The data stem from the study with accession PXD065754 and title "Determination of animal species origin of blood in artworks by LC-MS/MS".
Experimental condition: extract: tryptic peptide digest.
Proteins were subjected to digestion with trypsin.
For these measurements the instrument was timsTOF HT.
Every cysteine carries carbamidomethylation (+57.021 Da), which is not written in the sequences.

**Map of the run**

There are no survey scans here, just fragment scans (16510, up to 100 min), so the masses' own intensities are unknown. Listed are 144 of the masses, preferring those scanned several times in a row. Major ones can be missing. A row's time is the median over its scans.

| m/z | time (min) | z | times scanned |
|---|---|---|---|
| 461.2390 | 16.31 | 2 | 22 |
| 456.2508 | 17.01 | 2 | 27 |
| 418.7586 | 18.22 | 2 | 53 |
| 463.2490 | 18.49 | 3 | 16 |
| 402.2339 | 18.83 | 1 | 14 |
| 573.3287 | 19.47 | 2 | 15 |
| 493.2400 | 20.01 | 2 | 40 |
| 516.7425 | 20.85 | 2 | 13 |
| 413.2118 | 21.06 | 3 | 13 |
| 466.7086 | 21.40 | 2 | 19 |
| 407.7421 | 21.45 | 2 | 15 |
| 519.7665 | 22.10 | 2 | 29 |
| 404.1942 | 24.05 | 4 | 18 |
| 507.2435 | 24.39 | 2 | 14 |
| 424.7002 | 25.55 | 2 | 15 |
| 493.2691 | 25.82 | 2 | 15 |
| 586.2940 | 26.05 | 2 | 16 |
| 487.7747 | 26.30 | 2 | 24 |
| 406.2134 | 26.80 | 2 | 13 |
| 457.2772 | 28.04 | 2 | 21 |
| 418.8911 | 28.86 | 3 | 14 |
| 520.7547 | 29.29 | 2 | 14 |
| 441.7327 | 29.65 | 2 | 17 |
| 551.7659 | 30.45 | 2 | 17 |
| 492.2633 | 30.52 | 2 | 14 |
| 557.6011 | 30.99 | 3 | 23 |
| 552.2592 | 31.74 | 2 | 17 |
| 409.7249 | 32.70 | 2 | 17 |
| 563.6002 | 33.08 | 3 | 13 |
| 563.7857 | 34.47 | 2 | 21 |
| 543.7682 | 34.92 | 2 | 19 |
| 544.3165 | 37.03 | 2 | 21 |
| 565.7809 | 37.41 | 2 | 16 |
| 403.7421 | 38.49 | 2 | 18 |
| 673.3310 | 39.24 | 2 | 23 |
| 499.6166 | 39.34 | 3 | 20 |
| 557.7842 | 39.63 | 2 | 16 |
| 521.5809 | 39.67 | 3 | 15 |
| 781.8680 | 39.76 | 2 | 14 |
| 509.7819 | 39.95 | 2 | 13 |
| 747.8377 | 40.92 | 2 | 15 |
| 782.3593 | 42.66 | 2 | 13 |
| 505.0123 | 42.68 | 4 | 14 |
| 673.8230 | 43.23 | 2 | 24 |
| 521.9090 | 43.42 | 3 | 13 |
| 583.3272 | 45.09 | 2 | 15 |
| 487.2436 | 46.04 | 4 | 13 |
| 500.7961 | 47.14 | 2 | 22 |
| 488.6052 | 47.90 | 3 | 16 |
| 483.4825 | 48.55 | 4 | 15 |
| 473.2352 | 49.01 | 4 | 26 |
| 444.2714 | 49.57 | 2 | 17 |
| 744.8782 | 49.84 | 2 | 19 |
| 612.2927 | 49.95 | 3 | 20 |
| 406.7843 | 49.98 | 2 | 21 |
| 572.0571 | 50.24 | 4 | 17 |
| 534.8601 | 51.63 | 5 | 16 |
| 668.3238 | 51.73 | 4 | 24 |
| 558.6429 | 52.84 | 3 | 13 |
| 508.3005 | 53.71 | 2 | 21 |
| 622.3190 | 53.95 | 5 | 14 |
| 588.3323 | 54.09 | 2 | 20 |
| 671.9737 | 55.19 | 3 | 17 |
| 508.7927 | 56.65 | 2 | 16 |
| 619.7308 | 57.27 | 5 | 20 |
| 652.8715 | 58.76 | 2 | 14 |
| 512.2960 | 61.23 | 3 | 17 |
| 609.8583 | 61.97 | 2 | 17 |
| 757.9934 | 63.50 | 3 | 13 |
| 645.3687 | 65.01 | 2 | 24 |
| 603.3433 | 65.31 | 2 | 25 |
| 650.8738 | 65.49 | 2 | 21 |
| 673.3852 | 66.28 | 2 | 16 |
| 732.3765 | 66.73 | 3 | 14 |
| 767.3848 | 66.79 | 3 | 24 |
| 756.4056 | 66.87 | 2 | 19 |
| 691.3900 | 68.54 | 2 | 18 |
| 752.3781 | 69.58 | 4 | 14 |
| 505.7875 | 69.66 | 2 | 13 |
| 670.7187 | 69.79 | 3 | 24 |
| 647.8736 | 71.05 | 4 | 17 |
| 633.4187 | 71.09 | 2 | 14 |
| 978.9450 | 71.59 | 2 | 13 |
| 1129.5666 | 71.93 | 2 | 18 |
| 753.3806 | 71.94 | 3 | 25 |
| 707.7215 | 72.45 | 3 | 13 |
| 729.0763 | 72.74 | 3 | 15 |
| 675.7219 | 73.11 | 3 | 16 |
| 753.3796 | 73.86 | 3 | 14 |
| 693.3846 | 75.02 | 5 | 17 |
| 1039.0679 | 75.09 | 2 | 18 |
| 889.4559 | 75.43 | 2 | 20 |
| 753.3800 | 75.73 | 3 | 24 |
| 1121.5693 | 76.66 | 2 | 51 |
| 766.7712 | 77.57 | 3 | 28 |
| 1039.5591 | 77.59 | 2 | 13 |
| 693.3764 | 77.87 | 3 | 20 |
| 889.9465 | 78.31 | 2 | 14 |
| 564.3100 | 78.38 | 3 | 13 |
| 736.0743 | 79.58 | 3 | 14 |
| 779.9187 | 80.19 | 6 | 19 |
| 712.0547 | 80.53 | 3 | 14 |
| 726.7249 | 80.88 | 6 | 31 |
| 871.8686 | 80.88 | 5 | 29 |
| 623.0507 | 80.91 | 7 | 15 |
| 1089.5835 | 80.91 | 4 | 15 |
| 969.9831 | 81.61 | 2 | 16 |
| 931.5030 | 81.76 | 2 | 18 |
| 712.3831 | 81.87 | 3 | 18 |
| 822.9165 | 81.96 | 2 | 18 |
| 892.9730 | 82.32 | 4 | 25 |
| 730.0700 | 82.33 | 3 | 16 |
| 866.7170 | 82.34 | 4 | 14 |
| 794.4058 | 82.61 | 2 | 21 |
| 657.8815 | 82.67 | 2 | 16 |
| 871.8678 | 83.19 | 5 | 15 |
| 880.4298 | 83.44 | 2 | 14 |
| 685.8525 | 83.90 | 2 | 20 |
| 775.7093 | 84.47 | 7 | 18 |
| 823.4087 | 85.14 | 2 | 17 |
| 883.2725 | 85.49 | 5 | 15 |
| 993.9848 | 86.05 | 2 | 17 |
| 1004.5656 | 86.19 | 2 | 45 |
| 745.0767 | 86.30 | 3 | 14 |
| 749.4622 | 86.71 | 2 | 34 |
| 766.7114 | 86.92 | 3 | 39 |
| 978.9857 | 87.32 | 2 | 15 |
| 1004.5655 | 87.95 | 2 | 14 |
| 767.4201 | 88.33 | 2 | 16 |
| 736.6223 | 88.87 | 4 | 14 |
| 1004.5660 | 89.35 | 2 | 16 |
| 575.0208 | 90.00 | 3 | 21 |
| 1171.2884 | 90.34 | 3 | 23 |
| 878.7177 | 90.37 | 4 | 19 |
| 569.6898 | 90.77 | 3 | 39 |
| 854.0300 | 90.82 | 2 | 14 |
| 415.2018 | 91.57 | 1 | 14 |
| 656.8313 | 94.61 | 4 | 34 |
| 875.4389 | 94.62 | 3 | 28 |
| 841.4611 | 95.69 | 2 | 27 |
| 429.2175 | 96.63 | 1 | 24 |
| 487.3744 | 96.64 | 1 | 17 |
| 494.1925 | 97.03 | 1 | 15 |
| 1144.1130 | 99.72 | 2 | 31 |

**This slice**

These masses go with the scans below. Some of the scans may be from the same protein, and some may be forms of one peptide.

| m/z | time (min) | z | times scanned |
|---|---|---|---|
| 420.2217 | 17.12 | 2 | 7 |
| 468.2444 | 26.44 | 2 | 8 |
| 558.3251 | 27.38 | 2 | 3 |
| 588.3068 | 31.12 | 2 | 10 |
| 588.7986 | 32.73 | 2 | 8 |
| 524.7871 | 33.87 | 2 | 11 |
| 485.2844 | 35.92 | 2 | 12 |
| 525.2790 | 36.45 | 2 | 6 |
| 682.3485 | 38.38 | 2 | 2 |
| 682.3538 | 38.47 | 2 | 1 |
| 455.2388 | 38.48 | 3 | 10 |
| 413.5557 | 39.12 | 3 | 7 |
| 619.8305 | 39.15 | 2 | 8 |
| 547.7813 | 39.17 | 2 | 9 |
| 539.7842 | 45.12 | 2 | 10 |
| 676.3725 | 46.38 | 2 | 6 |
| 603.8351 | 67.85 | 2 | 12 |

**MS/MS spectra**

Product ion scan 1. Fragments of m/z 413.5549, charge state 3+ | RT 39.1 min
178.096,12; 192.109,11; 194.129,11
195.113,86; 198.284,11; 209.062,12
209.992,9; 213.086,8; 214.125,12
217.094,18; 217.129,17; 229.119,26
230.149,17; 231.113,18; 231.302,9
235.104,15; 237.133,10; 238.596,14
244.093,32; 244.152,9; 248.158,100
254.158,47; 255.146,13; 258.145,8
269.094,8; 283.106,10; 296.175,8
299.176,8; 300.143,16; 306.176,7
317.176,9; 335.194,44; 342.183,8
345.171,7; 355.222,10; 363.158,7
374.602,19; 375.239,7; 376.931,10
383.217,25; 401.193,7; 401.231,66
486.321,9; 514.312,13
Candidate peptides:
- RPFLDQFSTK (confidence 95%)
Identified fragments: {"248.158": "y2", "335.194": "y3", "254.158": "b2", "401.231": "b3", "514.312": "b4", "230.149": "y2-H2O", "317.176": "y3-H2O", "237.133": "b2-NH3", "383.217": "b3-H2O", "192.109": "b3-H2O^2+", "229.119": "int LD", "244.093": "int DQ"}

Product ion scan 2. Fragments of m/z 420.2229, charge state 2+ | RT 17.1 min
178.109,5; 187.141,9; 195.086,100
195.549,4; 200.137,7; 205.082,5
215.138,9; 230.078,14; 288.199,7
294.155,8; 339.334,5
Candidate peptides:
- GHVEELR (confidence 85%)
Identified fragments: {"288.199": "y2", "195.086": "b2", "294.155": "b3"}

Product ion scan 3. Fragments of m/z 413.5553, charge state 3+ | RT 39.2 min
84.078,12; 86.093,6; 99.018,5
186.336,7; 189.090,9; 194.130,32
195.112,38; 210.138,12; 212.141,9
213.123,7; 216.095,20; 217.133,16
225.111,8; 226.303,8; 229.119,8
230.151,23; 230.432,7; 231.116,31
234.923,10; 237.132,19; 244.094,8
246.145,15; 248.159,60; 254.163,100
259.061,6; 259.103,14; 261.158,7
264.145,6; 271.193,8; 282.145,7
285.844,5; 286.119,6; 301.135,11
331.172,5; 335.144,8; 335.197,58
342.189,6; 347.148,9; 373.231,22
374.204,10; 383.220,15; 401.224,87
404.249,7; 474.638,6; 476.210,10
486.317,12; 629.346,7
Same precursor as scan 1 and at about the same time. The peaks in common include scan 1's b2, b3, y2 and y3.
Candidate peptides:
- RPFLDQFSTK (confidence 85%)
Identified fragments: {"248.159": "y2", "335.197": "y3", "254.163": "b2", "401.224": "b3", "629.346": "b5", "230.151": "y2-H2O", "237.132": "b2-NH3", "383.220": "b3-H2O", "373.231": "a3", "189.090": "int ST", "229.119": "int LD", "244.094": "int DQ"}

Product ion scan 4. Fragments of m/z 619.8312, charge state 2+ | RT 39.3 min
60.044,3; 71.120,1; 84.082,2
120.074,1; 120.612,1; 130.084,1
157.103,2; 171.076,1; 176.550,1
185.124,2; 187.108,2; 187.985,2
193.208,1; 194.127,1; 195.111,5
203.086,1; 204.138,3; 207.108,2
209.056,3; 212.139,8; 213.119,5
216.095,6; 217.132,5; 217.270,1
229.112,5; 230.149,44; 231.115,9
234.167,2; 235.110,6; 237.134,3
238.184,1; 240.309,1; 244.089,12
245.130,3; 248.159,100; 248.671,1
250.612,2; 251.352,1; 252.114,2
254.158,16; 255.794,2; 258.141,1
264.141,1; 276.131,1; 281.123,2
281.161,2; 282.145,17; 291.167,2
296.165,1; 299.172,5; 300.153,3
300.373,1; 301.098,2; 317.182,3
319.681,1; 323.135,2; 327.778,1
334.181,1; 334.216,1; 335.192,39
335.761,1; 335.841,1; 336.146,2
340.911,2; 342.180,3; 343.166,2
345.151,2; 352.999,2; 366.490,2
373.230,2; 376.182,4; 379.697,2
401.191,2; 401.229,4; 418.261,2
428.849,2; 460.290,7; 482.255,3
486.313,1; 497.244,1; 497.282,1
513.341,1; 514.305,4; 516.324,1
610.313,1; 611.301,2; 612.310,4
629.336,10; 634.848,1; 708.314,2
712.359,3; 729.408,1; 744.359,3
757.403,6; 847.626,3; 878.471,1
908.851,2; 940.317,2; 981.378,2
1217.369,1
Same neutral mass as scan 3, at another charge and at about the same time. The peaks in common include scan 3's b2, b3, b5, y2 and y3.
Candidate peptides:
- RPFLDQFSTK (confidence 99%)
Identified fragments: {"248.159": "y2", "335.192": "y3", "482.255": "y4", "610.313": "y5", "254.158": "b2", "401.229": "b3", "514.305": "b4", "629.336": "b5", "757.403": "b6", "130.084": "y1-NH3", "230.149": "y2-H2O", "317.182": "y3-H2O", "708.314": "y6-NH3", "237.134": "b2-NH3", "497.282": "b4-NH3", "612.310": "b5-NH3", "373.230": "a3", "486.313": "a4", "611.301": "parent-NH3^2+", "216.095": "int DQ-CO", "244.089": "int DQ", "276.131": "int QF", "376.182": "int FLD", "60.044": "S immonium"}

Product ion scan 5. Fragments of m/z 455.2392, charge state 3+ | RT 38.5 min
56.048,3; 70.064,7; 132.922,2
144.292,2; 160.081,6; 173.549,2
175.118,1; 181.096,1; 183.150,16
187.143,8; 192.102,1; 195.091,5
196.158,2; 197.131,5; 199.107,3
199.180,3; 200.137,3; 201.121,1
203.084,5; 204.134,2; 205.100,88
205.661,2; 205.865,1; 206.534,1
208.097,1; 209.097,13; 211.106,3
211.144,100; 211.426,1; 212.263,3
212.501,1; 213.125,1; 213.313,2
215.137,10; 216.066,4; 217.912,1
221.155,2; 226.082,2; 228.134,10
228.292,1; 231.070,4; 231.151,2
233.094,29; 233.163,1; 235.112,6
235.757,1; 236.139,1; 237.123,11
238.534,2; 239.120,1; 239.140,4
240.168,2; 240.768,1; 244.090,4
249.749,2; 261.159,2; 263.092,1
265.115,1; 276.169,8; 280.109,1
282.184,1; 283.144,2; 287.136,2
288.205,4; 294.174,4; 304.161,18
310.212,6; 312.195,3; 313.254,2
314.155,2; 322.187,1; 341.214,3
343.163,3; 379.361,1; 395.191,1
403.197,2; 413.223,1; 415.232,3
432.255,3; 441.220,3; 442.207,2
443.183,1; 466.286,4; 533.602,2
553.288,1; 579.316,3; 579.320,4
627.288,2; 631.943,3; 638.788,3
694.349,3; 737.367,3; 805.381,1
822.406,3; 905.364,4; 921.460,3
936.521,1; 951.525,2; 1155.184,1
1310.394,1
Candidate peptides:
- MTPLVQDFKER (confidence 99%)
Identified fragments: {"175.118": "y1", "304.161": "y2", "432.255": "y3", "579.320": "y4", "694.349": "y5", "822.406": "y6", "233.094": "b2", "287.136": "y2-NH3", "415.232": "y3-NH3", "805.381": "y6-NH3", "403.197": "y6-NH3^2+", "205.100": "a2", "310.212": "int PLV", "341.214": "int LVQ", "70.064": "P immonium"}

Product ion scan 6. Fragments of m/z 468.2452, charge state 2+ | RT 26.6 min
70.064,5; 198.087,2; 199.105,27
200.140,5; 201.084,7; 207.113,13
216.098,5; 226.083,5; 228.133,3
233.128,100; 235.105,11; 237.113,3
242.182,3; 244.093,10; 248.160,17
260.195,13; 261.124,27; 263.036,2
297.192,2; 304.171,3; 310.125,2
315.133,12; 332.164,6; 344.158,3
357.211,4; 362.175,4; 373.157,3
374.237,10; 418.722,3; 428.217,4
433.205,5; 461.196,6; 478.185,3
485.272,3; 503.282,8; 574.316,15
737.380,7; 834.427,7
Candidate peptides:
- TPYAENLK (confidence 99%)
Identified fragments: {"260.195": "y2", "374.237": "y3", "503.282": "y4", "574.316": "y5", "737.380": "y6", "834.427": "y7", "199.105": "b2", "433.205": "b4", "242.182": "y2-H2O", "357.211": "y3-NH3", "485.272": "y4-H2O", "344.158": "b3-H2O", "461.196": "int PYAE", "70.064": "P immonium"}

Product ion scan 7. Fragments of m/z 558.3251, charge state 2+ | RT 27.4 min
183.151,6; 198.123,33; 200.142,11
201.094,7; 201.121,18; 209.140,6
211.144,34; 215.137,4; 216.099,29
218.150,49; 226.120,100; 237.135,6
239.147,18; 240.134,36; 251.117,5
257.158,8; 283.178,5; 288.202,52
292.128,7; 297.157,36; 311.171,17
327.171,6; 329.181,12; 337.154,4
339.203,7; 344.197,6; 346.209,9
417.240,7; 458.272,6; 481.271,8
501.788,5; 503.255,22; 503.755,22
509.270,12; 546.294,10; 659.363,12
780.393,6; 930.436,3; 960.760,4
Candidate peptides:
- LSQKLEEIR (confidence 99%)
Identified fragments: {"288.202": "y2", "417.240": "y3", "546.294": "y4", "659.363": "y5", "458.272": "y7^2+", "501.788": "y8^2+", "201.121": "b2", "329.181": "b3", "311.171": "b3-H2O"}

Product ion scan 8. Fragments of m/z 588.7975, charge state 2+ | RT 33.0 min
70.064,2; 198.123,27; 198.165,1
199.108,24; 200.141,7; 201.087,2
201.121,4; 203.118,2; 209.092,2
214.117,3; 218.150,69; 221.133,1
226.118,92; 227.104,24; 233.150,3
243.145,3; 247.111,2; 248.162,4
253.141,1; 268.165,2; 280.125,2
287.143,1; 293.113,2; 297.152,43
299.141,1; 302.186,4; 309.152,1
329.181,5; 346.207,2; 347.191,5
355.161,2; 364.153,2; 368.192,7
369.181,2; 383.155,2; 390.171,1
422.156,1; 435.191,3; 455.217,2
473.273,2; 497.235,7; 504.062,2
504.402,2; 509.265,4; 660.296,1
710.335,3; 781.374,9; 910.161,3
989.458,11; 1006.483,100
Candidate peptides:
- GIPQAAEYQ[+0.9840]AK (confidence 80%)
Identified fragments: {"218.150": "y2", "347.191": "y3", "710.335": "y6", "781.374": "y7", "455.217": "y8^2+", "1006.483": "y9", "268.165": "b3", "200.141": "y2-H2O", "201.121": "y2-NH3", "329.181": "y3-H2O", "989.458": "y9-NH3", "198.123": "int PQ-CO", "201.087": "int AE", "226.118": "int PQ", "293.113": "int EY", "364.153": "int AEY", "368.192": "int PQAA", "422.156": "int EYQ[+0.9840]", "497.235": "int PQAAE", "660.296": "int PQAAEY", "70.064": "P immonium"}

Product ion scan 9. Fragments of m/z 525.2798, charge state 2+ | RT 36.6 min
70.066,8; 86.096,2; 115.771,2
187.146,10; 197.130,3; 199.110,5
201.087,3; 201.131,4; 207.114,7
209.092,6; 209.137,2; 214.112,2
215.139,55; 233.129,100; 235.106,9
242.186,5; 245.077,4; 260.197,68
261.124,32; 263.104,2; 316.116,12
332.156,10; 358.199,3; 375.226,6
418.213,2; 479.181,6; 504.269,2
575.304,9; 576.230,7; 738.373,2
Candidate peptides:
- LTPYAEN[+0.9840]LK (confidence 99%)
Identified fragments: {"260.197": "y2", "375.226": "y3", "504.269": "y4", "575.304": "y5", "738.373": "y6", "418.213": "y7^2+", "215.139": "b2", "242.186": "y2-H2O", "358.199": "y3-NH3", "197.130": "b2-H2O", "187.146": "a2", "199.110": "int TP", "201.087": "int AE", "207.114": "int YA-CO", "233.129": "int PY-CO", "235.106": "int YA", "245.077": "int EN[+0.9840]", "261.124": "int PY", "316.116": "int AEN[+0.9840]", "479.181": "int YAEN[+0.9840]", "576.230": "int PYAEN[+0.9840]", "70.066": "P immonium", "86.096": "L/I immonium"}

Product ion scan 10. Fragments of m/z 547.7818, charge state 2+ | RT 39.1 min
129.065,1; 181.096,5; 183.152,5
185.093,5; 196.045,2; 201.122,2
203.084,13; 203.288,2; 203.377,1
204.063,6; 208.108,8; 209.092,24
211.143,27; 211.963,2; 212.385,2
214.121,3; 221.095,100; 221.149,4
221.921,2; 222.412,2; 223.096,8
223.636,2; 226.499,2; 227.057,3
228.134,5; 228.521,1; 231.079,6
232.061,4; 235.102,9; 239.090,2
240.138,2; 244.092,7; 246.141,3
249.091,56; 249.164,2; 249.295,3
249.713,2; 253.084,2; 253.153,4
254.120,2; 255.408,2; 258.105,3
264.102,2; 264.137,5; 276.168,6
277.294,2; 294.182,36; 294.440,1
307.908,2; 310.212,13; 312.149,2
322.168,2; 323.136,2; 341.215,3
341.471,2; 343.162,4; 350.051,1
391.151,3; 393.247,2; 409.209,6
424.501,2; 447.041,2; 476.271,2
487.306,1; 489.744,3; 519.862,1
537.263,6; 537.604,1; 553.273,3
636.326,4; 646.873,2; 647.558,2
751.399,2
Candidate peptides:
- M[+15.9949]TPLVQDFK (confidence 98%)
Identified fragments: {"294.182": "y2", "409.209": "y3", "537.263": "y4", "249.091": "b2", "185.093": "b2-CH4SO", "231.079": "b2-H2O", "221.095": "a2", "211.143": "int PL", "228.134": "int VQ", "244.092": "int QD", "310.212": "int PLV", "343.162": "int VQD"}

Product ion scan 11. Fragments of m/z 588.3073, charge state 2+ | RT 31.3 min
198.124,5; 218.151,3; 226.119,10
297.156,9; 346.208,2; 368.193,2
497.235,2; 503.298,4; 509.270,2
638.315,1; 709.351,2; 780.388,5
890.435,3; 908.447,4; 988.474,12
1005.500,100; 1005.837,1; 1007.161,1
Candidate peptides:
- GIPQAAEYQAK (confidence 99%)
Identified fragments: {"218.151": "y2", "346.208": "y3", "509.270": "y4", "638.315": "y5", "709.351": "y6", "780.388": "y7", "908.447": "y8", "1005.500": "y9", "890.435": "y8-H2O", "988.474": "y9-NH3", "198.124": "int PQ-CO", "226.119": "int PQ", "297.156": "int PQA", "368.193": "int PQAA", "497.235": "int PQAAE"}

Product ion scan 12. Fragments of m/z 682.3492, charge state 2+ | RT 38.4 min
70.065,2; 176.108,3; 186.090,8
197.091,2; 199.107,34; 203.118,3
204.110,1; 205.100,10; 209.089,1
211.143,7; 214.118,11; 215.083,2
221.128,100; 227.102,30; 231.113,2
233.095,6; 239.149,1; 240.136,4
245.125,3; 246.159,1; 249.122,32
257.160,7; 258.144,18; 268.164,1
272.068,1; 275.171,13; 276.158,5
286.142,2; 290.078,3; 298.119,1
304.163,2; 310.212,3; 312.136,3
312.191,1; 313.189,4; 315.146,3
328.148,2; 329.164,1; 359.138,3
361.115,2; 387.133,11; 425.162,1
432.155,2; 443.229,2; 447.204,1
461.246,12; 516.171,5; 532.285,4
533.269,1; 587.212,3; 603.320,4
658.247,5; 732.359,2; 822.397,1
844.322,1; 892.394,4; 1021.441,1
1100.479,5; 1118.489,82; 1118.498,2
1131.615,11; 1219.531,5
The same neutral mass as scan 5, in a different charge state and at about the same time. Recurring here: scan 5's b2, y2 and y6.
Candidate peptides:
- MTPLVQDFKER (confidence 85%)
Identified fragments: {"304.163": "y2", "822.397": "y6", "461.246": "y7^2+", "1131.615": "y9", "233.095": "b2", "443.229": "b4", "215.083": "b2-H2O", "312.136": "b3-H2O", "205.100": "a2", "70.065": "P immonium"}

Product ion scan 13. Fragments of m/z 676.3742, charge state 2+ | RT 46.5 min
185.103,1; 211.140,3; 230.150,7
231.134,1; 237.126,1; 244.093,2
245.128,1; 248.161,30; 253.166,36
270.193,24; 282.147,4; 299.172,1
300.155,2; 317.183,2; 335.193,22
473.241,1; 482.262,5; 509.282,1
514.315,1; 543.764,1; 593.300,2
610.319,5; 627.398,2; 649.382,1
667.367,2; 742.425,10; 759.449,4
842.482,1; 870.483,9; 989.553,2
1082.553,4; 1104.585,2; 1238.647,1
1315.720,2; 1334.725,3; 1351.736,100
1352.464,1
Compared with scan 4, this peptide measures about 113.09 Da heavier. Recurring here: scan 4's y2, y3, y4 and y5. Moved by the same mass: scan 4's b3 to 514.315 (b4 here), b4 to 627.398 (b5 here), b5 to 742.425 (b6 here), b6 to 870.483 (b7 here).
Candidate peptides:
- IRPFLDQFSTK (confidence 99%)
Identified fragments: {"248.161": "y2", "335.193": "y3", "482.262": "y4", "610.319": "y5", "1082.553": "y9", "1238.647": "y10", "270.193": "b2", "514.315": "b4", "627.398": "b5", "742.425": "b6", "870.483": "b7", "509.282": "b8^2+", "1104.585": "b9", "230.150": "y2-H2O", "231.134": "y2-NH3", "317.183": "y3-H2O", "253.166": "b2-NH3", "667.367": "parent-H2O^2+", "1351.736": "parent", "244.093": "int DQ", "245.128": "int PF", "473.241": "int PFLD"}

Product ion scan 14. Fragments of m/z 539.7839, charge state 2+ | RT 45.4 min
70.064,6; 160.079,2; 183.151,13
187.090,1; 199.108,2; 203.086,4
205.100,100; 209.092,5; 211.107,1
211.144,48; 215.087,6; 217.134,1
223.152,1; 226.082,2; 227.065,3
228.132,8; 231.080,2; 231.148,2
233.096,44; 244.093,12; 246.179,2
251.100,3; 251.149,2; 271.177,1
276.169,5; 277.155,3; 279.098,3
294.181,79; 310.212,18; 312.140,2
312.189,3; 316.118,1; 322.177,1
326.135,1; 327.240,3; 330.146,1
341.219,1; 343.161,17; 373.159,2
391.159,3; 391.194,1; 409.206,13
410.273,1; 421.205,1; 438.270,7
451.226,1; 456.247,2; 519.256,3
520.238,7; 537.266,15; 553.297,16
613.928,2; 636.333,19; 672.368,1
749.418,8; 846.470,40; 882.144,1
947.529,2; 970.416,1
Relative to scan 10, this peptide measures about 16.00 Da lighter. The peaks in common include scan 10's y2, y3 and y4. Shifted by that mass: that scan's b2 to 233.096.
Candidate peptides:
- MTPLVQDFK (confidence 99%)
Identified fragments: {"294.181": "y2", "409.206": "y3", "537.266": "y4", "636.333": "y5", "749.418": "y6", "846.470": "y7", "947.529": "y8", "233.096": "b2", "330.146": "b3", "276.169": "y2-H2O", "277.155": "y2-NH3", "391.194": "y3-H2O", "519.256": "y4-H2O", "520.238": "y4-NH3", "215.087": "b2-H2O", "312.140": "b3-H2O", "205.100": "a2", "183.151": "int PL-CO", "199.108": "int TP", "211.144": "int PL", "228.132": "int VQ", "244.093": "int QD", "310.212": "int PLV", "312.189": "int TPL", "341.219": "int LVQ", "343.161": "int VQD", "391.159": "int QDF", "438.270": "int PLVQ", "456.247": "int LVQD", "553.297": "int PLVQD", "70.064": "P immonium"}

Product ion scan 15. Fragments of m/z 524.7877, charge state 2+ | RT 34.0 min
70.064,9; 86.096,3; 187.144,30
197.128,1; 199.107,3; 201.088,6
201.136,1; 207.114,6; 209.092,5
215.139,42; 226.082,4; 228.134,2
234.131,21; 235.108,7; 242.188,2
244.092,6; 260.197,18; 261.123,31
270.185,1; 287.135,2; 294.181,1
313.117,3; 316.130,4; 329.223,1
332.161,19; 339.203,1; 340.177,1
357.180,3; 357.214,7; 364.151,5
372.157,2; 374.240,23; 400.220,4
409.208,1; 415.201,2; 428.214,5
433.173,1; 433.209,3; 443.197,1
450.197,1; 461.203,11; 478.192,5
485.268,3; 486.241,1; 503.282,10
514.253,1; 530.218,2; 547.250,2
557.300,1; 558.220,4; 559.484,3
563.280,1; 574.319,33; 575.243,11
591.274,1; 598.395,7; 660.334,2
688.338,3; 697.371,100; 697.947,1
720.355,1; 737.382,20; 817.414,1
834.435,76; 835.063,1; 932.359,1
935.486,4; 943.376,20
Compared with scan 9, the neutral mass is about 0.98 Da lighter. Recurring here: that scan's b2 and y2. Shifted by that mass: that scan's y3 to 374.240, y4 to 503.282, y5 to 574.319, y6 to 737.382.
Candidate peptides:
- LTPYAENLK (confidence 99%)
Identified fragments: {"260.197": "y2", "374.240": "y3", "503.282": "y4", "574.319": "y5", "737.382": "y6", "834.435": "y7", "935.486": "y8", "215.139": "b2", "242.188": "y2-H2O", "357.214": "y3-NH3", "485.268": "y4-H2O", "720.355": "y6-NH3", "817.414": "y7-NH3", "409.208": "y7-NH3^2+", "197.128": "b2-H2O", "294.181": "b3-H2O", "187.144": "a2", "199.107": "int TP", "201.088": "int AE", "207.114": "int YA-CO", "226.082": "int EN-H2O", "228.134": "int NL", "235.108": "int YA", "244.092": "int EN", "261.123": "int PY", "332.161": "int PYA", "357.180": "int ENL", "364.151": "int YAE", "428.214": "int AENL", "433.209": "int TPYA", "461.203": "int PYAE", "478.192": "int YAEN", "575.243": "int PYAEN", "70.064": "P immonium", "86.096": "L/I immonium"}

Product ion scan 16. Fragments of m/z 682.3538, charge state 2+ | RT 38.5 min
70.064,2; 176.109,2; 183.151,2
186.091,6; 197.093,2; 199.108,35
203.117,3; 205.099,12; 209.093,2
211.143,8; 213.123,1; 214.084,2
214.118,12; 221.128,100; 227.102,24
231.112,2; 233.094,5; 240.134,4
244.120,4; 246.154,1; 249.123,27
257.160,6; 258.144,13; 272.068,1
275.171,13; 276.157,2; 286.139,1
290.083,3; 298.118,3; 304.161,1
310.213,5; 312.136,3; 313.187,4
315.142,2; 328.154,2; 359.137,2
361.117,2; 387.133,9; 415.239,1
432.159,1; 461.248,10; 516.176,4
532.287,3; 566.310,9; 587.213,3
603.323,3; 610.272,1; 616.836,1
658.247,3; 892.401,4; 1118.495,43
The same precursor as scan 12 and at about the same time. Recurring here: that scan's b2, y2 and y7^2+.
Candidate peptides:
- MTPLVQDFKER (confidence 90%)
Identified fragments: {"304.161": "y2", "461.248": "y7^2+", "566.310": "y9^2+", "616.836": "y10^2+", "233.094": "b2", "312.136": "b3-H2O", "205.099": "a2", "70.064": "P immonium"}

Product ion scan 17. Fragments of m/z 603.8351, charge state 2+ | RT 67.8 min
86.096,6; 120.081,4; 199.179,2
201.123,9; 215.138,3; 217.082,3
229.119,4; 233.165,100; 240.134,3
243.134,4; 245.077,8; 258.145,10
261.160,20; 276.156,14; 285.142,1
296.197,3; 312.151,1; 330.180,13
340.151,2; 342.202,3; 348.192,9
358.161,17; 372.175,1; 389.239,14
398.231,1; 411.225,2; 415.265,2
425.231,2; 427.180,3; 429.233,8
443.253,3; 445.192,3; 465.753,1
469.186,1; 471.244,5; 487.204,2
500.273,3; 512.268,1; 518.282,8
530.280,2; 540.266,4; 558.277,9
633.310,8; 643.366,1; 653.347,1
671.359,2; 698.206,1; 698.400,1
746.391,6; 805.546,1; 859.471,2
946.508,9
Candidate peptides:
- FISLLDELQ[+0.9840]K (confidence 99%)
Identified fragments: {"276.156": "y2", "389.239": "y3", "518.282": "y4", "633.310": "y5", "746.391": "y6", "859.471": "y7", "946.508": "y8", "261.160": "b2", "348.192": "b3", "258.145": "y2-H2O", "500.273": "y4-H2O", "330.180": "b3-H2O", "233.165": "a2", "201.123": "int IS", "215.138": "int EL-CO", "217.082": "int DE-CO", "229.119": "int LD", "243.134": "int EL", "245.077": "int DE", "340.151": "int LDE-H2O", "342.202": "int LLD", "358.161": "int LDE", "372.175": "int ELQ[+0.9840]", "429.233": "int SLLD", "471.244": "int LLDE", "487.204": "int DELQ[+0.9840]", "86.096": "L/I immonium", "120.081": "F immonium"}

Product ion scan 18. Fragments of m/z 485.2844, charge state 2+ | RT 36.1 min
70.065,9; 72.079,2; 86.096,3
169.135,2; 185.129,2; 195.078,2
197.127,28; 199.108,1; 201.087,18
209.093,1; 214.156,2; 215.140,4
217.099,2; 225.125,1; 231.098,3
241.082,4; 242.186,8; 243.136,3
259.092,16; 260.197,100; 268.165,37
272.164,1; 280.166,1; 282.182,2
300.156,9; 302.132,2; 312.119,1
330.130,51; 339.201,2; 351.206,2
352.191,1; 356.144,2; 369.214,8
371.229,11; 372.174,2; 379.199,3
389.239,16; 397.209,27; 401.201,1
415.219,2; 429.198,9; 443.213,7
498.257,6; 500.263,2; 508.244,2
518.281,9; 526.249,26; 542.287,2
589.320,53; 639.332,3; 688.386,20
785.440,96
Candidate peptides:
- LAPVAQ[+0.9840]ELK (confidence 99%)
Identified fragments: {"260.197": "y2", "389.239": "y3", "518.281": "y4", "589.320": "y5", "688.386": "y6", "785.440": "y7", "185.129": "b2", "282.182": "b3", "242.186": "y2-H2O", "371.229": "y3-H2O", "169.135": "int PV-CO", "197.127": "int PV", "201.087": "int AQ[+0.9840]", "215.140": "int EL-CO", "225.125": "int EL-H2O", "231.098": "int Q[+0.9840]E-CO", "241.082": "int Q[+0.9840]E-H2O", "243.136": "int EL", "259.092": "int Q[+0.9840]E", "268.165": "int APV", "300.156": "int VAQ[+0.9840]", "312.119": "int AQ[+0.9840]E-H2O", "330.130": "int AQ[+0.9840]E", "339.201": "int APVA", "372.174": "int Q[+0.9840]EL", "397.209": "int PVAQ[+0.9840]", "429.198": "int VAQ[+0.9840]E", "443.213": "int AQ[+0.9840]EL", "526.249": "int PVAQ[+0.9840]E", "639.332": "int PVAQ[+0.9840]EL", "70.065": "P immonium", "72.079": "V immonium", "86.096": "L/I immonium"}

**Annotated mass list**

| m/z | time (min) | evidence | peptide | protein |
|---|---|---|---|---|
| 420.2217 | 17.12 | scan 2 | GHVEELR | Apolipoprotein A-I (A0A8B9EF00) |
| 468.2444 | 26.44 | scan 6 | TPYAENLK | Apolipoprotein A-I (A0A8B9EF00) |
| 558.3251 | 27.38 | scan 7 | LSQKLEEIR | Apolipoprotein A-I (A0A8B9EF00) |
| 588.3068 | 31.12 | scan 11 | GIPQAAEYQAK | Apolipoprotein A-I (A0A8B9EF00) |
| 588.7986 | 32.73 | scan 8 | GIPQAAEYQ[+0.9840]AK (uncertain) | Apolipoprotein A-I (A0A8B9EF00), if the peptide is right |
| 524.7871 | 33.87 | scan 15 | LTPYAENLK | Apolipoprotein A-I (A0A8B9EF00) |
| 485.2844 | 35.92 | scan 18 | LAPVAQ[+0.9840]ELK | Apolipoprotein A-I (A0A8B9EF00) |
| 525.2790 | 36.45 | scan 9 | LTPYAEN[+0.9840]LK | Apolipoprotein A-I (A0A8B9EF00) |
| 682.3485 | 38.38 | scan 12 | MTPLVQDFKER | Apolipoprotein A-I (A0A8B9EF00) |
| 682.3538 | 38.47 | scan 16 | MTPLVQDFKER | Apolipoprotein A-I (A0A8B9EF00) |
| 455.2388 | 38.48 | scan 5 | MTPLVQDFKER | Apolipoprotein A-I (A0A8B9EF00) |
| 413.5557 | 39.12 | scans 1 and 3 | RPFLDQFSTK | Apolipoprotein A-I (A0A8B9EF00) |
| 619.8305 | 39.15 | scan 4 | RPFLDQFSTK | Apolipoprotein A-I (A0A8B9EF00) |
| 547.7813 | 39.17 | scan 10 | M[+15.9949]TPLVQDFK | Apolipoprotein A-I (A0A8B9EF00) |
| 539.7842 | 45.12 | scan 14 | MTPLVQDFK | Apolipoprotein A-I (A0A8B9EF00) |
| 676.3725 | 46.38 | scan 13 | IRPFLDQFSTK | Apolipoprotein A-I (A0A8B9EF00) |
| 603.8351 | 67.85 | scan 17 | FISLLDELQ[+0.9840]K | Apolipoprotein A-I (A0A8B9EF00) |

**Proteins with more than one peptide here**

- Scans 1, 2, 3, 4, 5, 6, 7, 9, 10, 11, 12, 13, 14, 15, 16, 17 and 18: 11 peptides of Apolipoprotein A-I (A0A8B9EF00). These scans cover residues 126-136, 148-156, 183-189, 203-211, 214-224, 236-255 and 258-267 of its 270 residues. Scan 8 may belong here too.